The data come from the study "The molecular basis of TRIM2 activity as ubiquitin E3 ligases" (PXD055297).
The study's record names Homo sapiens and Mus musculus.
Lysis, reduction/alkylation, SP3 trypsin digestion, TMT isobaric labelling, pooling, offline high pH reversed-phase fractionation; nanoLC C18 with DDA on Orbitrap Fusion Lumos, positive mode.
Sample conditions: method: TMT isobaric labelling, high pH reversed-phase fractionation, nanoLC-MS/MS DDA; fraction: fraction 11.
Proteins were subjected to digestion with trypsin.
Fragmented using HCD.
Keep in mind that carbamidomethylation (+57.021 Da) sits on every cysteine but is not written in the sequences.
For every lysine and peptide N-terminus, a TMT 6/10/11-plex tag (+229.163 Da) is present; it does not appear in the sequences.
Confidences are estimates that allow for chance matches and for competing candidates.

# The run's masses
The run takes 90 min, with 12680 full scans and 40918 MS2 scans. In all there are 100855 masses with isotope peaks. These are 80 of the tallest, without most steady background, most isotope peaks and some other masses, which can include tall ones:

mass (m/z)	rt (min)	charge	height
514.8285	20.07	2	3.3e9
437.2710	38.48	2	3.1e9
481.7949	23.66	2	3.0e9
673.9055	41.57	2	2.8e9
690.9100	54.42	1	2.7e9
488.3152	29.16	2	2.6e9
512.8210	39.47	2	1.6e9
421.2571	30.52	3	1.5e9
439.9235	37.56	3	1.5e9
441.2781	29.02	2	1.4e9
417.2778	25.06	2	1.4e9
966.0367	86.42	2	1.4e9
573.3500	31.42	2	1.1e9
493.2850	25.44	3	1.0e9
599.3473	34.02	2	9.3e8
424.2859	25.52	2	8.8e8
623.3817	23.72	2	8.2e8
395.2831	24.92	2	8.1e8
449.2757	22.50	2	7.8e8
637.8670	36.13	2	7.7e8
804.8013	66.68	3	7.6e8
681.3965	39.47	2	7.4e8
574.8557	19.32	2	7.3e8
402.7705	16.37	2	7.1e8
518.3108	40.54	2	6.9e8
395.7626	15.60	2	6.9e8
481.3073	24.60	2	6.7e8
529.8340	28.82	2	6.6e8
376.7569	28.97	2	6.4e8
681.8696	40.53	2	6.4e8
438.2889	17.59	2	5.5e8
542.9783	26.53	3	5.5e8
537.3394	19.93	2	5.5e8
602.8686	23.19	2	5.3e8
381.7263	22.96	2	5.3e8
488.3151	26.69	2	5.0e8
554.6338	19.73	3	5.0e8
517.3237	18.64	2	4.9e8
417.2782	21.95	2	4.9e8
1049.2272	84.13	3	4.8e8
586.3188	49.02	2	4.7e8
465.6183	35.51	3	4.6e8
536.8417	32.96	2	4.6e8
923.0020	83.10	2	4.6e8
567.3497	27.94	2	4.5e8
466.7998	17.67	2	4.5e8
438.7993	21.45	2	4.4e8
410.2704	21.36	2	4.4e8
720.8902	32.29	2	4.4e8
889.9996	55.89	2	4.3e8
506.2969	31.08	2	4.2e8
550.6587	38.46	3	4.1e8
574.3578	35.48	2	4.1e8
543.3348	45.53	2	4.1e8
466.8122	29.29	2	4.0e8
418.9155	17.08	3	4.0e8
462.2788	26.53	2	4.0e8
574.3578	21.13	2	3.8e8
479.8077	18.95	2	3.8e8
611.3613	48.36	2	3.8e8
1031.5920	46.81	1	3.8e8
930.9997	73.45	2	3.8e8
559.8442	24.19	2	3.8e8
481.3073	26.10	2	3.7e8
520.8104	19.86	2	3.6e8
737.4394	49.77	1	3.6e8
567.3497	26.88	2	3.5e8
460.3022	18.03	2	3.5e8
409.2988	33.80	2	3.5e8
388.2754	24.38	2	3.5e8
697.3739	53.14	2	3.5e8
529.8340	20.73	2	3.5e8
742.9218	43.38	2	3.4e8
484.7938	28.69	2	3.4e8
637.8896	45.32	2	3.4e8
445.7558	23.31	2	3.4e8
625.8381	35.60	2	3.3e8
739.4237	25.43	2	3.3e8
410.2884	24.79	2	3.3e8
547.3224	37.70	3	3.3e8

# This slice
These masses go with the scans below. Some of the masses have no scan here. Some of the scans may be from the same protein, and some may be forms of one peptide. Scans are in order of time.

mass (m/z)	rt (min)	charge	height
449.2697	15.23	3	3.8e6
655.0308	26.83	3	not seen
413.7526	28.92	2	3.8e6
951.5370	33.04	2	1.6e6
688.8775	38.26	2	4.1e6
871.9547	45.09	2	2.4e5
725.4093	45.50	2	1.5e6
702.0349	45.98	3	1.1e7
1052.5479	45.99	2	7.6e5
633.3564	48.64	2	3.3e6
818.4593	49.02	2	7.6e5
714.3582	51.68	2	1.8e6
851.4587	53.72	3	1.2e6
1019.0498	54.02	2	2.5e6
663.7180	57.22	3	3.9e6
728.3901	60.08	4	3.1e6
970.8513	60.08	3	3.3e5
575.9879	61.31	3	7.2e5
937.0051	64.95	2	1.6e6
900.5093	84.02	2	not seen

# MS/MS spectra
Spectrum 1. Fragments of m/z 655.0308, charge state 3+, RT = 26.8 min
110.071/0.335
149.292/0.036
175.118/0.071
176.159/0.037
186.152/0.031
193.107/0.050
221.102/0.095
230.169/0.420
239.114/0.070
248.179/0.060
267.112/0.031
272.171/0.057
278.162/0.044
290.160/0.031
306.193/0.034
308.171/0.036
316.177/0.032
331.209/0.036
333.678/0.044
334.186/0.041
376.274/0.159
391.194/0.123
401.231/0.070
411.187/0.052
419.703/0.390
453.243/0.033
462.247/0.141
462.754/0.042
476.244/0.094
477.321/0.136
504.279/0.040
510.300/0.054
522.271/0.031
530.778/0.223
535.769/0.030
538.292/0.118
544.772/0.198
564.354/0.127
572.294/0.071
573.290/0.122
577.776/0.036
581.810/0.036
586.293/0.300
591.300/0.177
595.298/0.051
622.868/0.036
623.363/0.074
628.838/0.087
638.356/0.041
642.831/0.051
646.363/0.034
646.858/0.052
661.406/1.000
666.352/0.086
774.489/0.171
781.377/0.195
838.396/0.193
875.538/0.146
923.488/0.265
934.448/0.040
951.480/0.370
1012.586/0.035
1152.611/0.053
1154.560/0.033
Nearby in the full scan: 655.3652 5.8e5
Peptide candidates:
1. GNHQDGLHTLPSTK - 0.99
Peak labels: [(110.071, "imm. H"), (221.102, "internal HT-H2O"), (230.169, "whole tag"), (239.114, "internal HT"), (308.171, "internal GLH"), (331.209, "y4²⁺"), (333.678, "b4²⁺"), (376.274, "y1"), (391.194, "b5²⁺"), (401.231, "b2"), (411.187, "b6-NH3²⁺"), (419.703, "b6²⁺"), (476.244, "b7²⁺"), (477.321, "y2"), (510.300, "a3"), (535.769, "b8-H2O²⁺"), (538.292, "b3"), (544.772, "b8²⁺"), (564.354, "y3"), (586.293, "b9-H2O²⁺"), (595.298, "b9²⁺"), (638.356, "a4"), (642.831, "b10-H2O²⁺"), (661.406, "y4"), (666.352, "b4"), (774.489, "y5"), (781.377, "b5"), (838.396, "b6"), (875.538, "y6"), (923.488, "a7"), (934.448, "b7-NH3"), (951.480, "b7"), (1012.586, "y7")]

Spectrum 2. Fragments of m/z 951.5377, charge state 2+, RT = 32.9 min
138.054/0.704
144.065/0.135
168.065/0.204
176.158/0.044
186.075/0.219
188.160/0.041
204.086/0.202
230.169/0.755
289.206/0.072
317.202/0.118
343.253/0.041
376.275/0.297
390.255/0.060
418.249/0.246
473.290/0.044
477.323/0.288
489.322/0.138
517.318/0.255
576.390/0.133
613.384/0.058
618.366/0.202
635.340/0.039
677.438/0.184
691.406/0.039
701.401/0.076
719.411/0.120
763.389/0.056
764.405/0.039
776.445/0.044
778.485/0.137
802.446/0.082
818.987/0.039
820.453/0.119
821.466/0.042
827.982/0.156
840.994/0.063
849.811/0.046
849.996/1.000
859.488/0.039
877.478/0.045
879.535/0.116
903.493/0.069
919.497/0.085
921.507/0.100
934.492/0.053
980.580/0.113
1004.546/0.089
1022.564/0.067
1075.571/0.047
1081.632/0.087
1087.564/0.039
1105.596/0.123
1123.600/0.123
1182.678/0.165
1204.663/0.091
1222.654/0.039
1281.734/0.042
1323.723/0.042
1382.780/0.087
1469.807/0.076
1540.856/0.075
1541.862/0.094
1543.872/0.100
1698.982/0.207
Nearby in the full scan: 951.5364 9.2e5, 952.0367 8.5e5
Peptide candidates:
1. STVTTTTTTVTK, carrying O-linked sugar of composition HexNAc1 (+203.079 Da) at an undetermined site - 0.90
Peak labels: [(138.054, "ox HexNAc fragment"), (144.065, "ox HexNAc fragment"), (168.065, "ox HexNAc-2H2O"), (186.075, "ox HexNAc-H2O"), (204.086, "ox HexNAc"), (230.169, "whole tag"), (289.206, "a1"), (317.202, "b1"), (376.275, "y1"), (390.255, "a2"), (418.249, "b2"), (477.323, "y2"), (489.322, "a3"), (517.318, "b3"), (576.390, "y3"), (618.366, "b4"), (677.438, "y4"), (701.401, "b5-H2O"), (719.411, "b5"), (778.485, "y5"), (802.446, "b6-H2O"), (820.453, "b6"), (849.996, "Y0²⁺"), (879.535, "y6"), (903.493, "b7-H2O"), (921.507, "b7"), (980.580, "y7"), (1004.546, "b8-H2O"), (1022.564, "b8"), (1081.632, "y8"), (1105.596, "b9-H2O"), (1123.600, "b9"), (1182.678, "y9"), (1204.663, "b10-H2O"), (1281.734, "y10"), (1323.723, "b11"), (1382.780, "y11"), (1698.982, "Y0")]

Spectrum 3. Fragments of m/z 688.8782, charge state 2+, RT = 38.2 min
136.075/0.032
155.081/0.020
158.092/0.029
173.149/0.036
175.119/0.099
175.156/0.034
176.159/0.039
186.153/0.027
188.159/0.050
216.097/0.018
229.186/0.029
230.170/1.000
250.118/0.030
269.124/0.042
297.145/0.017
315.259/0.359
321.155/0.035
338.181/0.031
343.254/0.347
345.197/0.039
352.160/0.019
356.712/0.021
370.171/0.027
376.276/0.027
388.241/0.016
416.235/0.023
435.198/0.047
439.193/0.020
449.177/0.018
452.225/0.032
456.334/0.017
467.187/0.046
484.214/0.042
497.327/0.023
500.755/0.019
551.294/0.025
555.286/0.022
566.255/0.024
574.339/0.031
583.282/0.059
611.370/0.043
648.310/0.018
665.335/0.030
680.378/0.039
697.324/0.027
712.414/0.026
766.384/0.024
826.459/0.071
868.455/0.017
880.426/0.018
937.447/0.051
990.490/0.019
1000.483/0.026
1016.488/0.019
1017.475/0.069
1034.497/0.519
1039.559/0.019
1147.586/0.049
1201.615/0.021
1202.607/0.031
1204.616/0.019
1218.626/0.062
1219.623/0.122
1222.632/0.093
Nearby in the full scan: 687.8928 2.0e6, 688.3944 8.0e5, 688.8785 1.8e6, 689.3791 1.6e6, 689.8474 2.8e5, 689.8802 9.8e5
Peptide candidates:
1. LPGNTNVNYR - 0.99
Peak labels: [(136.075, "imm. Y"), (155.081, "internal PG"), (158.092, "y1-NH3"), (175.119, "y1"), (216.097, "internal NT"), (230.170, "whole tag"), (269.124, "internal PGN"), (315.259, "a1"), (321.155, "y2-NH3"), (338.181, "y2"), (343.254, "b1"), (370.171, "internal PGNT"), (435.198, "y3-NH3"), (452.225, "y3"), (484.214, "internal PGNTN"), (497.327, "b3"), (551.294, "y4"), (583.282, "internal PGNTNV"), (611.370, "b4"), (648.310, "y5-NH3"), (665.335, "y5"), (712.414, "b5"), (766.384, "y6"), (826.459, "b6"), (880.426, "y7"), (937.447, "y8"), (1016.488, "y9-H2O"), (1017.475, "y9-NH3"), (1034.497, "y9")]

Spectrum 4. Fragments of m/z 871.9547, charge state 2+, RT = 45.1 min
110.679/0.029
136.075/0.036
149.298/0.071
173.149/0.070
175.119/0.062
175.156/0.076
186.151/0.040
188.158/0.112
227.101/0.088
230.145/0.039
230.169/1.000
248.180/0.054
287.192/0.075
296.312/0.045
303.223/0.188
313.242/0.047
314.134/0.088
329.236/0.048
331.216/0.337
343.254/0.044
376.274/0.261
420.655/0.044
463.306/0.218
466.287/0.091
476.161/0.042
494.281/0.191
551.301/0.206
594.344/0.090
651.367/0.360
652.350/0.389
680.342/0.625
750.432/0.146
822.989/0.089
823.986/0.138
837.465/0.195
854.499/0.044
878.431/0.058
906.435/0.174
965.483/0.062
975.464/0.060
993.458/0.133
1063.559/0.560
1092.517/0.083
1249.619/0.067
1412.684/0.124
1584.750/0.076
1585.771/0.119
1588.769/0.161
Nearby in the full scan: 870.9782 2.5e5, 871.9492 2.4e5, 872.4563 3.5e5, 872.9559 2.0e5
Peptide candidates:
1. TYGEPESVGMSK - 0.99
Peak labels: [(136.075, "imm. Y"), (227.101, "internal EP"), (230.169, "whole tag"), (303.223, "a1"), (314.134, "internal PES"), (331.216, "b1"), (376.274, "y1"), (463.306, "y2"), (466.287, "a2"), (494.281, "b2"), (551.301, "b3"), (594.344, "y3"), (651.367, "y4"), (652.350, "a4"), (680.342, "b4"), (750.432, "y5"), (837.465, "y6"), (906.435, "b6"), (975.464, "b7-H2O"), (993.458, "b7"), (1063.559, "y8"), (1249.619, "y10"), (1412.684, "y11")]

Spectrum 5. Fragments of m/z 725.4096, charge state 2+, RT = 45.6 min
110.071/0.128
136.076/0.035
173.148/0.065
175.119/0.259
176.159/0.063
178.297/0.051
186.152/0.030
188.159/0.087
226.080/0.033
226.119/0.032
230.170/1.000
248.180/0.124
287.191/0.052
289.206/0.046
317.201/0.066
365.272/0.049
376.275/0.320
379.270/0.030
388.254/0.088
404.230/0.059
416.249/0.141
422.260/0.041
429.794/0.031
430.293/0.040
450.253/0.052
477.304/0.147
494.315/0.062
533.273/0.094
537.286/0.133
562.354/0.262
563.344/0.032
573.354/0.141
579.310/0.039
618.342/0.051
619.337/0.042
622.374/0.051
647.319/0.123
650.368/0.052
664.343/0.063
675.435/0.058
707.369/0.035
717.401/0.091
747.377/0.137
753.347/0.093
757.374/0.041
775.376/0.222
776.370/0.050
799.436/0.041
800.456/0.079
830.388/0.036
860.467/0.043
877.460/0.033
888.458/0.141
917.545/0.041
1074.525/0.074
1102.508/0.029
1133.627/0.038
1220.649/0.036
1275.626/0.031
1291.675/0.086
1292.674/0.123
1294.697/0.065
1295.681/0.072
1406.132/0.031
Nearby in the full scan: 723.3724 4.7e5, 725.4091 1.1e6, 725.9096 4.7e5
Peptide candidates:
1. SSENQIWK - 0.99
Peak labels: [(230.170, "whole tag"), (289.206, "a1"), (317.201, "b1"), (376.275, "y1"), (404.230, "b2"), (533.273, "b3"), (562.354, "y2"), (647.319, "b4"), (675.435, "y3"), (747.377, "a5"), (757.374, "b5-H2O"), (775.376, "b5"), (860.467, "a6"), (888.458, "b6"), (917.545, "y5"), (1074.525, "b7"), (1133.627, "y7")]

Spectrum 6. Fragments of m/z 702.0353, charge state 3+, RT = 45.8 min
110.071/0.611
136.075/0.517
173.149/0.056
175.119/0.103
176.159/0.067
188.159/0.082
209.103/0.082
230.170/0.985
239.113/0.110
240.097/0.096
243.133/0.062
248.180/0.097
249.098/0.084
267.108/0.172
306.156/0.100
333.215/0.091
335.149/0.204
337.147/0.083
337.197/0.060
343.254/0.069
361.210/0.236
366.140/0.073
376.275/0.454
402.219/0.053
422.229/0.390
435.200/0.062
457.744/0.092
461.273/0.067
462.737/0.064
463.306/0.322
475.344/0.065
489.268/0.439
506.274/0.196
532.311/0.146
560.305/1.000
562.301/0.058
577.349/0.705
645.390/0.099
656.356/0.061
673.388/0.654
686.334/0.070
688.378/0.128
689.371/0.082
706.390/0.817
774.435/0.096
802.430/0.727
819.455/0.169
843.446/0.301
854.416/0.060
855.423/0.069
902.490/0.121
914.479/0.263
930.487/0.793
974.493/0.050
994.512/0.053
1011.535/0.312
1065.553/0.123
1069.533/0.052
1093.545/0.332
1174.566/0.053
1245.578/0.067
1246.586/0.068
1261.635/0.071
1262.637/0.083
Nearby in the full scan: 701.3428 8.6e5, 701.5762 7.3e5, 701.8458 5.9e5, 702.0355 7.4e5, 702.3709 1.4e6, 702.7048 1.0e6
Peptide candidates:
1. MQALEQYPAHENSK - 0.99
Peak labels: [(110.071, "imm. H"), (136.075, "imm. Y"), (209.103, "internal AH"), (230.170, "whole tag"), (239.113, "internal HE-CO"), (243.133, "internal LE"), (249.098, "internal HE-H2O"), (267.108, "internal HE"), (306.156, "internal PAH"), (333.215, "a1"), (361.210, "b1"), (376.275, "y1"), (422.229, "y5²⁺"), (435.200, "internal PAHE"), (457.744, "y6²⁺"), (461.273, "a2"), (463.306, "y2"), (489.268, "b2"), (506.274, "y7²⁺"), (532.311, "a3"), (560.305, "b3"), (577.349, "y3"), (645.390, "a4"), (656.356, "b4-NH3"), (673.388, "b4"), (688.378, "y4-H2O"), (689.371, "y4-NH3"), (706.390, "y4"), (774.435, "a5"), (802.430, "b5"), (843.446, "y5"), (902.490, "a6"), (914.479, "y6"), (930.487, "b6"), (994.512, "y7-NH3"), (1011.535, "y7"), (1065.553, "a7"), (1093.545, "b7"), (1261.635, "b9"), (1262.637, "b9+i")]

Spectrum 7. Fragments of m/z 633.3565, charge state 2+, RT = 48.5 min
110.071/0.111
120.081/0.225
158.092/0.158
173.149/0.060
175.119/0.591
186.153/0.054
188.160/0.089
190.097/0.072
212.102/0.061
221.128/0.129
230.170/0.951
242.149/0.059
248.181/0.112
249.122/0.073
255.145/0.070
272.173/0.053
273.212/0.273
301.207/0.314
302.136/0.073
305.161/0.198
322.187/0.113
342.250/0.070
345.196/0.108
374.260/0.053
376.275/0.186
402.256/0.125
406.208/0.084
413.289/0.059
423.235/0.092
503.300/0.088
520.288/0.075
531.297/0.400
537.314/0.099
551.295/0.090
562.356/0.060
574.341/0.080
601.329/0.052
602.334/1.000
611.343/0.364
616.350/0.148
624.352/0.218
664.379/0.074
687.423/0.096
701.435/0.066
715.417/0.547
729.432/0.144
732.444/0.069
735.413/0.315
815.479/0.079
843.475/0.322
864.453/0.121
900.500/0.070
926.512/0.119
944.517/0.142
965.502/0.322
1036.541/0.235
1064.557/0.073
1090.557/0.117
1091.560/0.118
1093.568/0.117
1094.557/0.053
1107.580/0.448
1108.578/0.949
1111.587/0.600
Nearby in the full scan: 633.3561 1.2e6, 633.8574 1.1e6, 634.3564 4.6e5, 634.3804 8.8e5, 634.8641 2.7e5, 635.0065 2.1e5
Peptide candidates:
1. ATEALQTFR - 0.99
Peak labels: [(120.081, "imm. F"), (158.092, "y1-NH3"), (175.119, "y1"), (221.128, "internal TF-CO"), (230.170, "whole tag"), (242.149, "internal LQ"), (249.122, "internal TF"), (273.212, "a1"), (301.207, "b1"), (302.136, "internal TEA"), (305.161, "y2-NH3"), (322.187, "y2"), (374.260, "a2"), (402.256, "b2"), (406.208, "y3-NH3"), (423.235, "y3"), (503.300, "a3"), (531.297, "b3"), (551.295, "y4"), (574.341, "a4"), (602.334, "b4"), (624.352, "prec-H2O²⁺"), (664.379, "y5"), (687.423, "a5"), (715.417, "b5"), (735.413, "y6"), (815.479, "a6"), (843.475, "b6"), (864.453, "y7"), (926.512, "b7-H2O"), (944.517, "b7"), (965.502, "y8")]

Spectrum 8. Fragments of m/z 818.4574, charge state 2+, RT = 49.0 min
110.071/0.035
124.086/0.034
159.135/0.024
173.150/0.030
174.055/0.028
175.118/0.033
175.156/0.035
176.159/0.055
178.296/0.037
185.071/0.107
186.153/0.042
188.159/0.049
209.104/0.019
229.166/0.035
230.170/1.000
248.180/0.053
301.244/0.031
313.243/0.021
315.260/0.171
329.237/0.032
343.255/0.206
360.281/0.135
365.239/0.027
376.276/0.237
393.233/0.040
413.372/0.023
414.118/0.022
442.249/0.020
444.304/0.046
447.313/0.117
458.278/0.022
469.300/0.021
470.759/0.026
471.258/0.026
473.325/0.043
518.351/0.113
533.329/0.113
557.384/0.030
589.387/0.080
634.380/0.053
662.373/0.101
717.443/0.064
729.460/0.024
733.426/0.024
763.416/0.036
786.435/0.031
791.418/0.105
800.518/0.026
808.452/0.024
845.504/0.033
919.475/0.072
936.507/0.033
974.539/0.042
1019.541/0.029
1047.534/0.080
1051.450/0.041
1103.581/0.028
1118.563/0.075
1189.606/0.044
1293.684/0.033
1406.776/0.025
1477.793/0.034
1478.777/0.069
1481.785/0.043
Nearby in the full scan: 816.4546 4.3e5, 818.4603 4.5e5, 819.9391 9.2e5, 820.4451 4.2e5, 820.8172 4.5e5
Peptide candidates:
1. LW(+3.99)EEQQAAAK - 0.90
Peak labels: [(230.170, "whole tag"), (315.260, "a1"), (343.255, "b1"), (376.276, "y1"), (447.313, "y2"), (518.351, "y3"), (533.329, "b2"), (589.387, "y4"), (634.380, "a3"), (662.373, "b3"), (717.443, "y5"), (763.416, "a4"), (791.418, "b4"), (845.504, "y6"), (919.475, "b5"), (974.539, "y7"), (1019.541, "a6"), (1047.534, "b6"), (1103.581, "y8"), (1118.563, "b7"), (1189.606, "b8")]

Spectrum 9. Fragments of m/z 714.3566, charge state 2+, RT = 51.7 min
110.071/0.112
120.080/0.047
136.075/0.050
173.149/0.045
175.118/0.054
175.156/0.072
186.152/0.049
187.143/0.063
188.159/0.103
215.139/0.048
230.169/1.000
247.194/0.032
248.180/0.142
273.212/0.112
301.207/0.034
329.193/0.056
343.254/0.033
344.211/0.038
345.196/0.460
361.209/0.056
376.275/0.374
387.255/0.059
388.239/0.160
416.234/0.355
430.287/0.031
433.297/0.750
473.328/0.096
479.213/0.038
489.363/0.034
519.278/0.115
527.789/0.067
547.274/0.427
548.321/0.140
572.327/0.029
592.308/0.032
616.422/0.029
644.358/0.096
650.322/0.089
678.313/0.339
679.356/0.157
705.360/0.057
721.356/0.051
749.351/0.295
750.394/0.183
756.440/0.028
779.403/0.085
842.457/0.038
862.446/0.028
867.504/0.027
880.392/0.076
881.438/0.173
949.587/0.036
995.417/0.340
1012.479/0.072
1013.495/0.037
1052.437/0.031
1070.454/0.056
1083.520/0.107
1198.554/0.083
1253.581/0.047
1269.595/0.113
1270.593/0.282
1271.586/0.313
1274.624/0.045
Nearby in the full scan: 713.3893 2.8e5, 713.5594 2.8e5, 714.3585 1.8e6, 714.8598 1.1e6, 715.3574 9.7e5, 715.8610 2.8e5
Peptide candidates:
1. DAMMAMN(+0.98)GK - 0.99
Peak labels: [(230.169, "whole tag"), (345.196, "b1"), (376.275, "y1"), (388.239, "a2"), (416.234, "b2"), (433.297, "y2"), (519.278, "a3"), (547.274, "b3"), (548.321, "y3"), (650.322, "a4"), (678.313, "b4"), (679.356, "y4"), (721.356, "a5"), (749.351, "b5"), (750.394, "y5"), (880.392, "b6"), (881.438, "y6"), (995.417, "b7"), (1012.479, "y7"), (1052.437, "b8"), (1083.520, "y8")]

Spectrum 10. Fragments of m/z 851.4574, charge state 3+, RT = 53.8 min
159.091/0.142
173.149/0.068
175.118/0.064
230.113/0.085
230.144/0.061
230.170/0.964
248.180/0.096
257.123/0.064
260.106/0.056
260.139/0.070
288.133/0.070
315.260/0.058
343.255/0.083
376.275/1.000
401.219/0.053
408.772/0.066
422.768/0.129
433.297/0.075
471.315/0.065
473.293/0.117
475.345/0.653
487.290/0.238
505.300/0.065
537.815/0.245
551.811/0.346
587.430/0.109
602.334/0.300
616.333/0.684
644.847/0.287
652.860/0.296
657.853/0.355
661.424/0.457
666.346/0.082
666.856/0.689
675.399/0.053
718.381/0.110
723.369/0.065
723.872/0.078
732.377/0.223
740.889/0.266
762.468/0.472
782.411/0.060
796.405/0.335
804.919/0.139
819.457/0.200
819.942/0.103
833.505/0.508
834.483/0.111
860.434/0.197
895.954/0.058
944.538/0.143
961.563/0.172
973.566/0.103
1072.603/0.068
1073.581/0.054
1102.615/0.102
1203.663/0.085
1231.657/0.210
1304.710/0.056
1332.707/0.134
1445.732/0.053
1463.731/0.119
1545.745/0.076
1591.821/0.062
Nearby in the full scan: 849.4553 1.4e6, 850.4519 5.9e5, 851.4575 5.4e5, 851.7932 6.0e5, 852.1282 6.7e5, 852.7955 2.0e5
Peptide candidates:
1. KQEEEETMQQATWVK - 0.99
Peak labels: [(159.091, "imm. W"), (230.170, "whole tag"), (257.123, "internal QQ"), (260.106, "internal MQ"), (260.139, "internal TW-CO"), (288.133, "internal TW"), (376.275, "y1"), (422.768, "b3²⁺"), (475.345, "y2"), (487.290, "b4²⁺"), (551.811, "b5²⁺"), (587.430, "b1"), (616.333, "b6²⁺"), (657.853, "b7-H2O²⁺"), (661.424, "y3"), (666.856, "b7²⁺"), (723.369, "b8-H2O²⁺"), (723.872, "b8-H2O²⁺+i"), (732.377, "b8²⁺"), (762.468, "y4"), (796.405, "b9²⁺"), (833.505, "y5"), (860.434, "b10²⁺"), (895.954, "b11²⁺"), (944.538, "y6-NH3"), (961.563, "y6"), (973.566, "b4"), (1072.603, "y7-NH3"), (1102.615, "b5"), (1203.663, "a6"), (1231.657, "b6"), (1304.710, "a7"), (1332.707, "b7"), (1445.732, "b8-H2O")]

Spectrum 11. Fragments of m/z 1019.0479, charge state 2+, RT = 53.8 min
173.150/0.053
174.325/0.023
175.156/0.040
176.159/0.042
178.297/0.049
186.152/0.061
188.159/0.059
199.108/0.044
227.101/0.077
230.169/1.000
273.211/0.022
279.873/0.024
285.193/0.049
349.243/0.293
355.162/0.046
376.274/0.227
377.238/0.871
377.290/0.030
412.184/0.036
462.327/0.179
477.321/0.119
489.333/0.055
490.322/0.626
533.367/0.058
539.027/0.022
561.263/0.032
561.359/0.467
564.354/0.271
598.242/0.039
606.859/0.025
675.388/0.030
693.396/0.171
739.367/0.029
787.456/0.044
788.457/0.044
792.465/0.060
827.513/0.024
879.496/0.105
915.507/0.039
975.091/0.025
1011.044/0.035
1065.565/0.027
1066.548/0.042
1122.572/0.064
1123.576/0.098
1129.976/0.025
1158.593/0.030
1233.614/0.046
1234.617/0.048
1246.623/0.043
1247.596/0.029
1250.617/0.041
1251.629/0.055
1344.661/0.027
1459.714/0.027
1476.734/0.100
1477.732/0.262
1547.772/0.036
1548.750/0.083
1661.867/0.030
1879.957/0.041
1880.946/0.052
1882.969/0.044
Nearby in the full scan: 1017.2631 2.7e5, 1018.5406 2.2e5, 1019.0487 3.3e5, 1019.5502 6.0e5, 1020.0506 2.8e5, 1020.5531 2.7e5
Peptide candidates:
1. FIAPEQGGESVESTK - 0.99
Peak labels: [(199.108, "internal PE-CO"), (227.101, "internal PE"), (230.169, "whole tag"), (349.243, "a1"), (355.162, "internal PEQ"), (376.274, "y1"), (377.238, "b1"), (412.184, "internal PEQG"), (462.327, "a2"), (477.321, "y2"), (490.322, "b2"), (533.367, "a3"), (561.359, "b3"), (564.354, "y3"), (598.242, "internal PEQGGE"), (675.388, "y4-H2O"), (693.396, "y4"), (787.456, "b5"), (788.457, "b5+i"), (792.465, "y5"), (879.496, "y6"), (915.507, "b6"), (1065.565, "y8"), (1122.572, "y9"), (1158.593, "b9"), (1233.614, "y10-NH3"), (1234.617, "y10-NH3+i"), (1459.714, "y12-NH3"), (1476.734, "y12"), (1547.772, "y13")]

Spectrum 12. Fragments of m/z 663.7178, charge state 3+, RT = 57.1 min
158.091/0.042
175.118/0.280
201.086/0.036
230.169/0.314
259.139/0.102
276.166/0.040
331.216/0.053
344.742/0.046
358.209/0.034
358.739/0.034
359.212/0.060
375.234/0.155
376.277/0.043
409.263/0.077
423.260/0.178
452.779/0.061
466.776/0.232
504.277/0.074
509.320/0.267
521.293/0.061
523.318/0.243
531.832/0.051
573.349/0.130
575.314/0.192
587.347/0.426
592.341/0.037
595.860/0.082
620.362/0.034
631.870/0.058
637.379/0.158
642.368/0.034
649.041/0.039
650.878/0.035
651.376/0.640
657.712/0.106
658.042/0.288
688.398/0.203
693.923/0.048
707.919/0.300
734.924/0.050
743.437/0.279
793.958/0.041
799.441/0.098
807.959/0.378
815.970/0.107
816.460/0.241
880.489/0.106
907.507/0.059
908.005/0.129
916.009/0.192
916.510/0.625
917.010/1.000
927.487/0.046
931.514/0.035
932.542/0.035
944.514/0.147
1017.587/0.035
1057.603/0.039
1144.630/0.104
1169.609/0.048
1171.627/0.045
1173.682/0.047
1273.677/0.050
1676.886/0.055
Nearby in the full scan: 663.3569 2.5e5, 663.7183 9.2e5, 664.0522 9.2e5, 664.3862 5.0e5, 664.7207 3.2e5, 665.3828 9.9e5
Peptide candidates:
1. EKESLQQLAEVTR - 0.99
Peak labels: [(158.091, "y1-NH3"), (175.118, "y1"), (201.086, "internal AE"), (230.169, "whole tag"), (259.139, "y2-NH3"), (276.166, "y2"), (331.216, "a1"), (358.209, "y3-NH3"), (358.739, "b2²⁺"), (359.212, "b1"), (375.234, "y3"), (423.260, "b3²⁺"), (466.776, "b4²⁺"), (504.277, "y4"), (523.318, "b5²⁺"), (575.314, "y5"), (587.347, "b6²⁺"), (642.368, "b7-H2O²⁺"), (651.376, "b7²⁺"), (657.712, "prec-H2O³⁺"), (658.042, "prec-NH3³⁺"), (688.398, "y6"), (707.919, "b8²⁺"), (734.924, "b9-NH3²⁺"), (743.437, "b9²⁺"), (807.959, "b10²⁺"), (815.970, "y12²⁺"), (816.460, "y7"), (927.487, "y8-NH3"), (932.542, "b4"), (944.514, "y8"), (1057.603, "y9"), (1144.630, "y10"), (1173.682, "b6"), (1273.677, "y11")]

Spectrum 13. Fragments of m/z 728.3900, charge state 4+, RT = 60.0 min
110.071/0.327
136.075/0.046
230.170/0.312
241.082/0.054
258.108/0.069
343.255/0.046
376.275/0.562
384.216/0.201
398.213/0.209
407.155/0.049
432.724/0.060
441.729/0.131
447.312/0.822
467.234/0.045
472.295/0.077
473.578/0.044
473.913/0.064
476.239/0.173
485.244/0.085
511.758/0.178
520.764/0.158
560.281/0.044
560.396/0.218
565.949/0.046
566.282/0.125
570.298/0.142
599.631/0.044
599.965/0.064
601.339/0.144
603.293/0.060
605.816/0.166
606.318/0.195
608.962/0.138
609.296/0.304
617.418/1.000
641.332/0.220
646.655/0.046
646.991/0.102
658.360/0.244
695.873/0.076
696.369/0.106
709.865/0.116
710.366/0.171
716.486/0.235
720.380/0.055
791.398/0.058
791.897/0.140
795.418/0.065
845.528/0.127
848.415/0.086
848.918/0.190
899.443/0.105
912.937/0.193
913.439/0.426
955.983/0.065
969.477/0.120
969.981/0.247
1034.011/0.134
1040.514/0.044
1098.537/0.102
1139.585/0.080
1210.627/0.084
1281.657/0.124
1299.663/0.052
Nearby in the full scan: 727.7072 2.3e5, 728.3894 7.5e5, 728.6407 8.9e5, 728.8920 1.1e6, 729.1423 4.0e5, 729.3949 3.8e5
Peptide candidates:
1. LEEGHSSAVAAHYNELQEVGLAK - 0.99
Peak labels: [(110.071, "imm. H"), (136.075, "imm. Y"), (230.170, "whole tag"), (258.108, "internal QE"), (343.255, "b1"), (376.275, "y1"), (398.213, "b5²⁺"), (407.155, "internal YNE"), (432.724, "b6-H2O²⁺"), (441.729, "b6²⁺"), (447.312, "y2"), (472.295, "b2"), (473.578, "b12³⁺"), (473.913, "b12³⁺+i"), (476.239, "b7-H2O²⁺"), (485.244, "b7²⁺"), (511.758, "b8-H2O²⁺"), (520.764, "b8²⁺"), (560.396, "y3"), (565.949, "b14³⁺"), (570.298, "b9²⁺"), (601.339, "b3"), (605.816, "b10²⁺"), (606.318, "b10²⁺+i"), (608.962, "b15³⁺"), (617.418, "y4"), (641.332, "b11²⁺"), (646.655, "b16³⁺"), (646.991, "b16³⁺+i"), (658.360, "b4"), (709.865, "b12²⁺"), (710.366, "b12²⁺+i"), (716.486, "y5"), (791.398, "b13²⁺"), (795.418, "b5"), (845.528, "y6"), (848.415, "b14²⁺"), (912.937, "b15²⁺"), (969.477, "b7"), (1040.514, "b8"), (1139.585, "b9"), (1210.627, "b10"), (1281.657, "b11")]

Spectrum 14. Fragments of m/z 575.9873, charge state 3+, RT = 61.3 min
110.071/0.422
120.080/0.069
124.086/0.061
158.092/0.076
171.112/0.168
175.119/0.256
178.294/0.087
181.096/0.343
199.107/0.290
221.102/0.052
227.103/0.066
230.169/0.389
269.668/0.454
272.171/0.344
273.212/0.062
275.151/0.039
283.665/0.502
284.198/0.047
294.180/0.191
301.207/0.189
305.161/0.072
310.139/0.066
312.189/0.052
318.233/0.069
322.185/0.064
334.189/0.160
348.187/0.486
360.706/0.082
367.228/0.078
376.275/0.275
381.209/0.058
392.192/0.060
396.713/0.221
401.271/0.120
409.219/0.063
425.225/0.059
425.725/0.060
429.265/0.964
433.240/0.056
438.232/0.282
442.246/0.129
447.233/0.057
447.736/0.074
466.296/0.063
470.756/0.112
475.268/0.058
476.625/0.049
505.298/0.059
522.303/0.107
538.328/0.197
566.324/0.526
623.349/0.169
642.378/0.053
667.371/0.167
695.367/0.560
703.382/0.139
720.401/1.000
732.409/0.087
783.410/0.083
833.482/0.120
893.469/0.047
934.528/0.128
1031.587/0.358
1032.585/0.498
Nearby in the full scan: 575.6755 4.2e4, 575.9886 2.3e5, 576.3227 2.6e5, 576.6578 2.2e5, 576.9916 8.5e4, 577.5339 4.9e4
Peptide candidates:
1. AQHEPTLPTLSFR - 0.99
Peak labels: [(110.071, "imm. H"), (120.080, "imm. F"), (158.092, "y1-NH3"), (171.112, "internal PT-CO"), (175.119, "y1"), (181.096, "internal PT-H2O"), (199.107, "internal PT"), (227.103, "internal EP"), (230.169, "whole tag"), (273.212, "a1"), (275.151, "b3-NH3²⁺"), (283.665, "b3²⁺"), (294.180, "internal PTL-H2O"), (301.207, "b1"), (305.161, "y2-NH3"), (312.189, "internal PTL"), (322.185, "y2"), (348.187, "b4²⁺"), (360.706, "y6²⁺"), (392.192, "y3-NH3"), (396.713, "b5²⁺"), (401.271, "a2"), (409.219, "y3"), (429.265, "b2"), (438.232, "b6-H2O²⁺"), (447.233, "b6²⁺"), (522.303, "y4"), (538.328, "a3"), (566.324, "b3"), (623.349, "y5"), (667.371, "a4"), (695.367, "b4"), (703.382, "y6-NH3"), (720.401, "y6"), (833.482, "y7"), (893.469, "b6"), (934.528, "y8"), (1031.587, "y9")]

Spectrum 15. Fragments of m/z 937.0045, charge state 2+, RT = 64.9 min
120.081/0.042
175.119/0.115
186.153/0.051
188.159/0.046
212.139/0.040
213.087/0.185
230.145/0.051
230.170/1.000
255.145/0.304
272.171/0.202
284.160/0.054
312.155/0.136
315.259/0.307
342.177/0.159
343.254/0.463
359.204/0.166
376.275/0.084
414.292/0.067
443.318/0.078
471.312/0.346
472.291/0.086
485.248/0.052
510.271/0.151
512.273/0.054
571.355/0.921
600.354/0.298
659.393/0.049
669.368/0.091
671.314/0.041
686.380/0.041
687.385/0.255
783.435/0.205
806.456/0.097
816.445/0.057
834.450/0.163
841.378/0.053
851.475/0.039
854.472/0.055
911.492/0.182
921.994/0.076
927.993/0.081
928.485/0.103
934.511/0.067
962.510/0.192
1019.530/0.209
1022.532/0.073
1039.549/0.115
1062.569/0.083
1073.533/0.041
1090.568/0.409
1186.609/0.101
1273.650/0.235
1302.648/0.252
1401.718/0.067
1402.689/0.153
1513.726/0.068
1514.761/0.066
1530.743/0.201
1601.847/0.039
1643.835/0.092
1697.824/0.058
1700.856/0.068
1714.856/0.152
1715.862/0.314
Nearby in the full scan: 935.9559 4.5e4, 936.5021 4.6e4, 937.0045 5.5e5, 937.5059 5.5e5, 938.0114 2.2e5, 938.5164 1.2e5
Peptide candidates:
1. LQESFQGAPDVISPR - 0.99
Peak labels: [(120.081, "imm. F"), (175.119, "y1"), (213.087, "internal PD"), (230.170, "whole tag"), (255.145, "y2-NH3"), (272.171, "y2"), (312.155, "internal PDV"), (315.259, "a1"), (342.177, "y3-NH3"), (343.254, "b1"), (359.204, "y3"), (443.318, "a2"), (471.312, "b2"), (472.291, "y4"), (512.273, "internal PDVIS"), (571.355, "y5"), (600.354, "b3"), (659.393, "a4"), (669.368, "b4-H2O"), (686.380, "y6"), (687.385, "b4"), (783.435, "y7"), (806.456, "a5"), (816.445, "b5-H2O"), (834.450, "b5"), (854.472, "y8"), (911.492, "y9"), (927.993, "prec-H2O²⁺"), (928.485, "prec-NH3²⁺"), (934.511, "a6"), (962.510, "b6"), (1019.530, "b7"), (1022.532, "y10-NH3"), (1039.549, "y10"), (1062.569, "a8"), (1073.533, "b8-NH3"), (1090.568, "b8"), (1186.609, "y11"), (1273.650, "y12"), (1302.648, "b10"), (1401.718, "b11"), (1402.689, "y13"), (1513.726, "y14-NH3"), (1530.743, "y14"), (1601.847, "b13")]

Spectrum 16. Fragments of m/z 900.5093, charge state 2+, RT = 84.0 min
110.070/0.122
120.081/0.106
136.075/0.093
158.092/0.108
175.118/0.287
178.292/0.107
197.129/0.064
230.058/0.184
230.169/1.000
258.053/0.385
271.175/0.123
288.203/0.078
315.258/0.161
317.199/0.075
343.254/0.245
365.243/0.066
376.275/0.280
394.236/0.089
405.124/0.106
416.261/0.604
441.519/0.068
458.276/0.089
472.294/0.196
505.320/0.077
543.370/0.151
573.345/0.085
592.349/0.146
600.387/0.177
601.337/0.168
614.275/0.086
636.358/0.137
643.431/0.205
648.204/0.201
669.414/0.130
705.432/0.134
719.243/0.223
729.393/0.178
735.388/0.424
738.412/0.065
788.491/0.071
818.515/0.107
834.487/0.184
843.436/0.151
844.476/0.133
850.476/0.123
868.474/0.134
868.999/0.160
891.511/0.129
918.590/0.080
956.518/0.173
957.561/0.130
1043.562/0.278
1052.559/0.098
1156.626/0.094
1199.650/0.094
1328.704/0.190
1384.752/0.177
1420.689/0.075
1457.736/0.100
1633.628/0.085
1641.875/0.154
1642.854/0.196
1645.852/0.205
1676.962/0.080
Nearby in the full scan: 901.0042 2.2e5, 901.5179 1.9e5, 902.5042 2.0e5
Peptide candidates:
1. LEEQNLSLLDQLR - 0.99
Peak labels: [(158.092, "y1-NH3"), (175.118, "y1"), (230.169, "whole tag"), (271.175, "y2-NH3"), (288.203, "y2"), (315.258, "a1"), (343.254, "b1"), (416.261, "y3"), (472.294, "b2"), (573.345, "a3"), (601.337, "b3"), (729.393, "b4"), (843.436, "b5"), (844.476, "y7"), (891.511, "prec-H2O²⁺"), (956.518, "b6"), (957.561, "y8"), (1043.562, "b7"), (1156.626, "b8"), (1199.650, "y10"), (1328.704, "y11"), (1384.752, "b10"), (1457.736, "y12")]

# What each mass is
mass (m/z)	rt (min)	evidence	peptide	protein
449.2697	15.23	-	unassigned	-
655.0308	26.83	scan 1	GNHQDGLHTLPSTK	Bptf
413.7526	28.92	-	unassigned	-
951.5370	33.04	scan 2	STVTTTTTTVTK with O-linked sugar of composition HexNAc1 (+203.079 Da) (unlocalised)	Bptf
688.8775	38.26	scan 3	LPGNTNVNYR	Bptf
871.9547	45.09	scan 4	TYGEPESVGMSK	Emd
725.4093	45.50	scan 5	SSENQIWK	Zc3h7b
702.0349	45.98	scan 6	MQALEQYPAHENSK	Rnmt
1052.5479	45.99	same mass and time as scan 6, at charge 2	MQALEQYPAHENSK	Rnmt
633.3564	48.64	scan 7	ATEALQTFR	Trim46
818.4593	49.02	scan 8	LW(+3.99)EEQQAAAK	Prkcsh
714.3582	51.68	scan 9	DAMMAMN(+0.98)GK	Cirbp
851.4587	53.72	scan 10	KQEEEETMQQATWVK	Bptf
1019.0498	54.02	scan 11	FIAPEQGGESVESTK	Bptf
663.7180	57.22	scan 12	EKESLQQLAEVTR	Prkcsh
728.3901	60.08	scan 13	LEEGHSSAVAAHYNELQEVGLAK	Rnmt
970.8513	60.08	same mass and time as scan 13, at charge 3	LEEGHSSAVAAHYNELQEVGLAK	Rnmt
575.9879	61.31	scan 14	AQHEPTLPTLSFR	Trim46
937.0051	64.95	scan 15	LQESFQGAPDVISPR	Trim46
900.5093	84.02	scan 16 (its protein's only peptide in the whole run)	LEEQNLSLLDQLR	Creb3 (rests on one peptide)

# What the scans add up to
- Scans 1, 2, 3, 10 and 11: 5 peptides of Bromodomain PHD finger transcription factor (Bptf, A2A654). These scans cover residues 1007-1021, 1051-1060, 1447-1461, 1622-1635 and 1750-1761 of its 3036 residues.
- Scans 6 and 13: 2 peptides of mRNA cap guanine-N(7) methyltransferase (Rnmt, Q9D0L8). These scans cover residues 130-152 and 404-417 of its 465 residues.
- Scans 7, 14 and 15: 3 peptides of Tripartite motif-containing protein 46 (Trim46, Q7TNM2). These scans cover residues 209-221, 392-400 and 615-629 of its 759 residues.
- Scans 8 and 12: 2 peptides of Glucosidase 2 subunit beta (Prkcsh, O08795). These scans cover residues 123-135 and 197-206 of its 521 residues.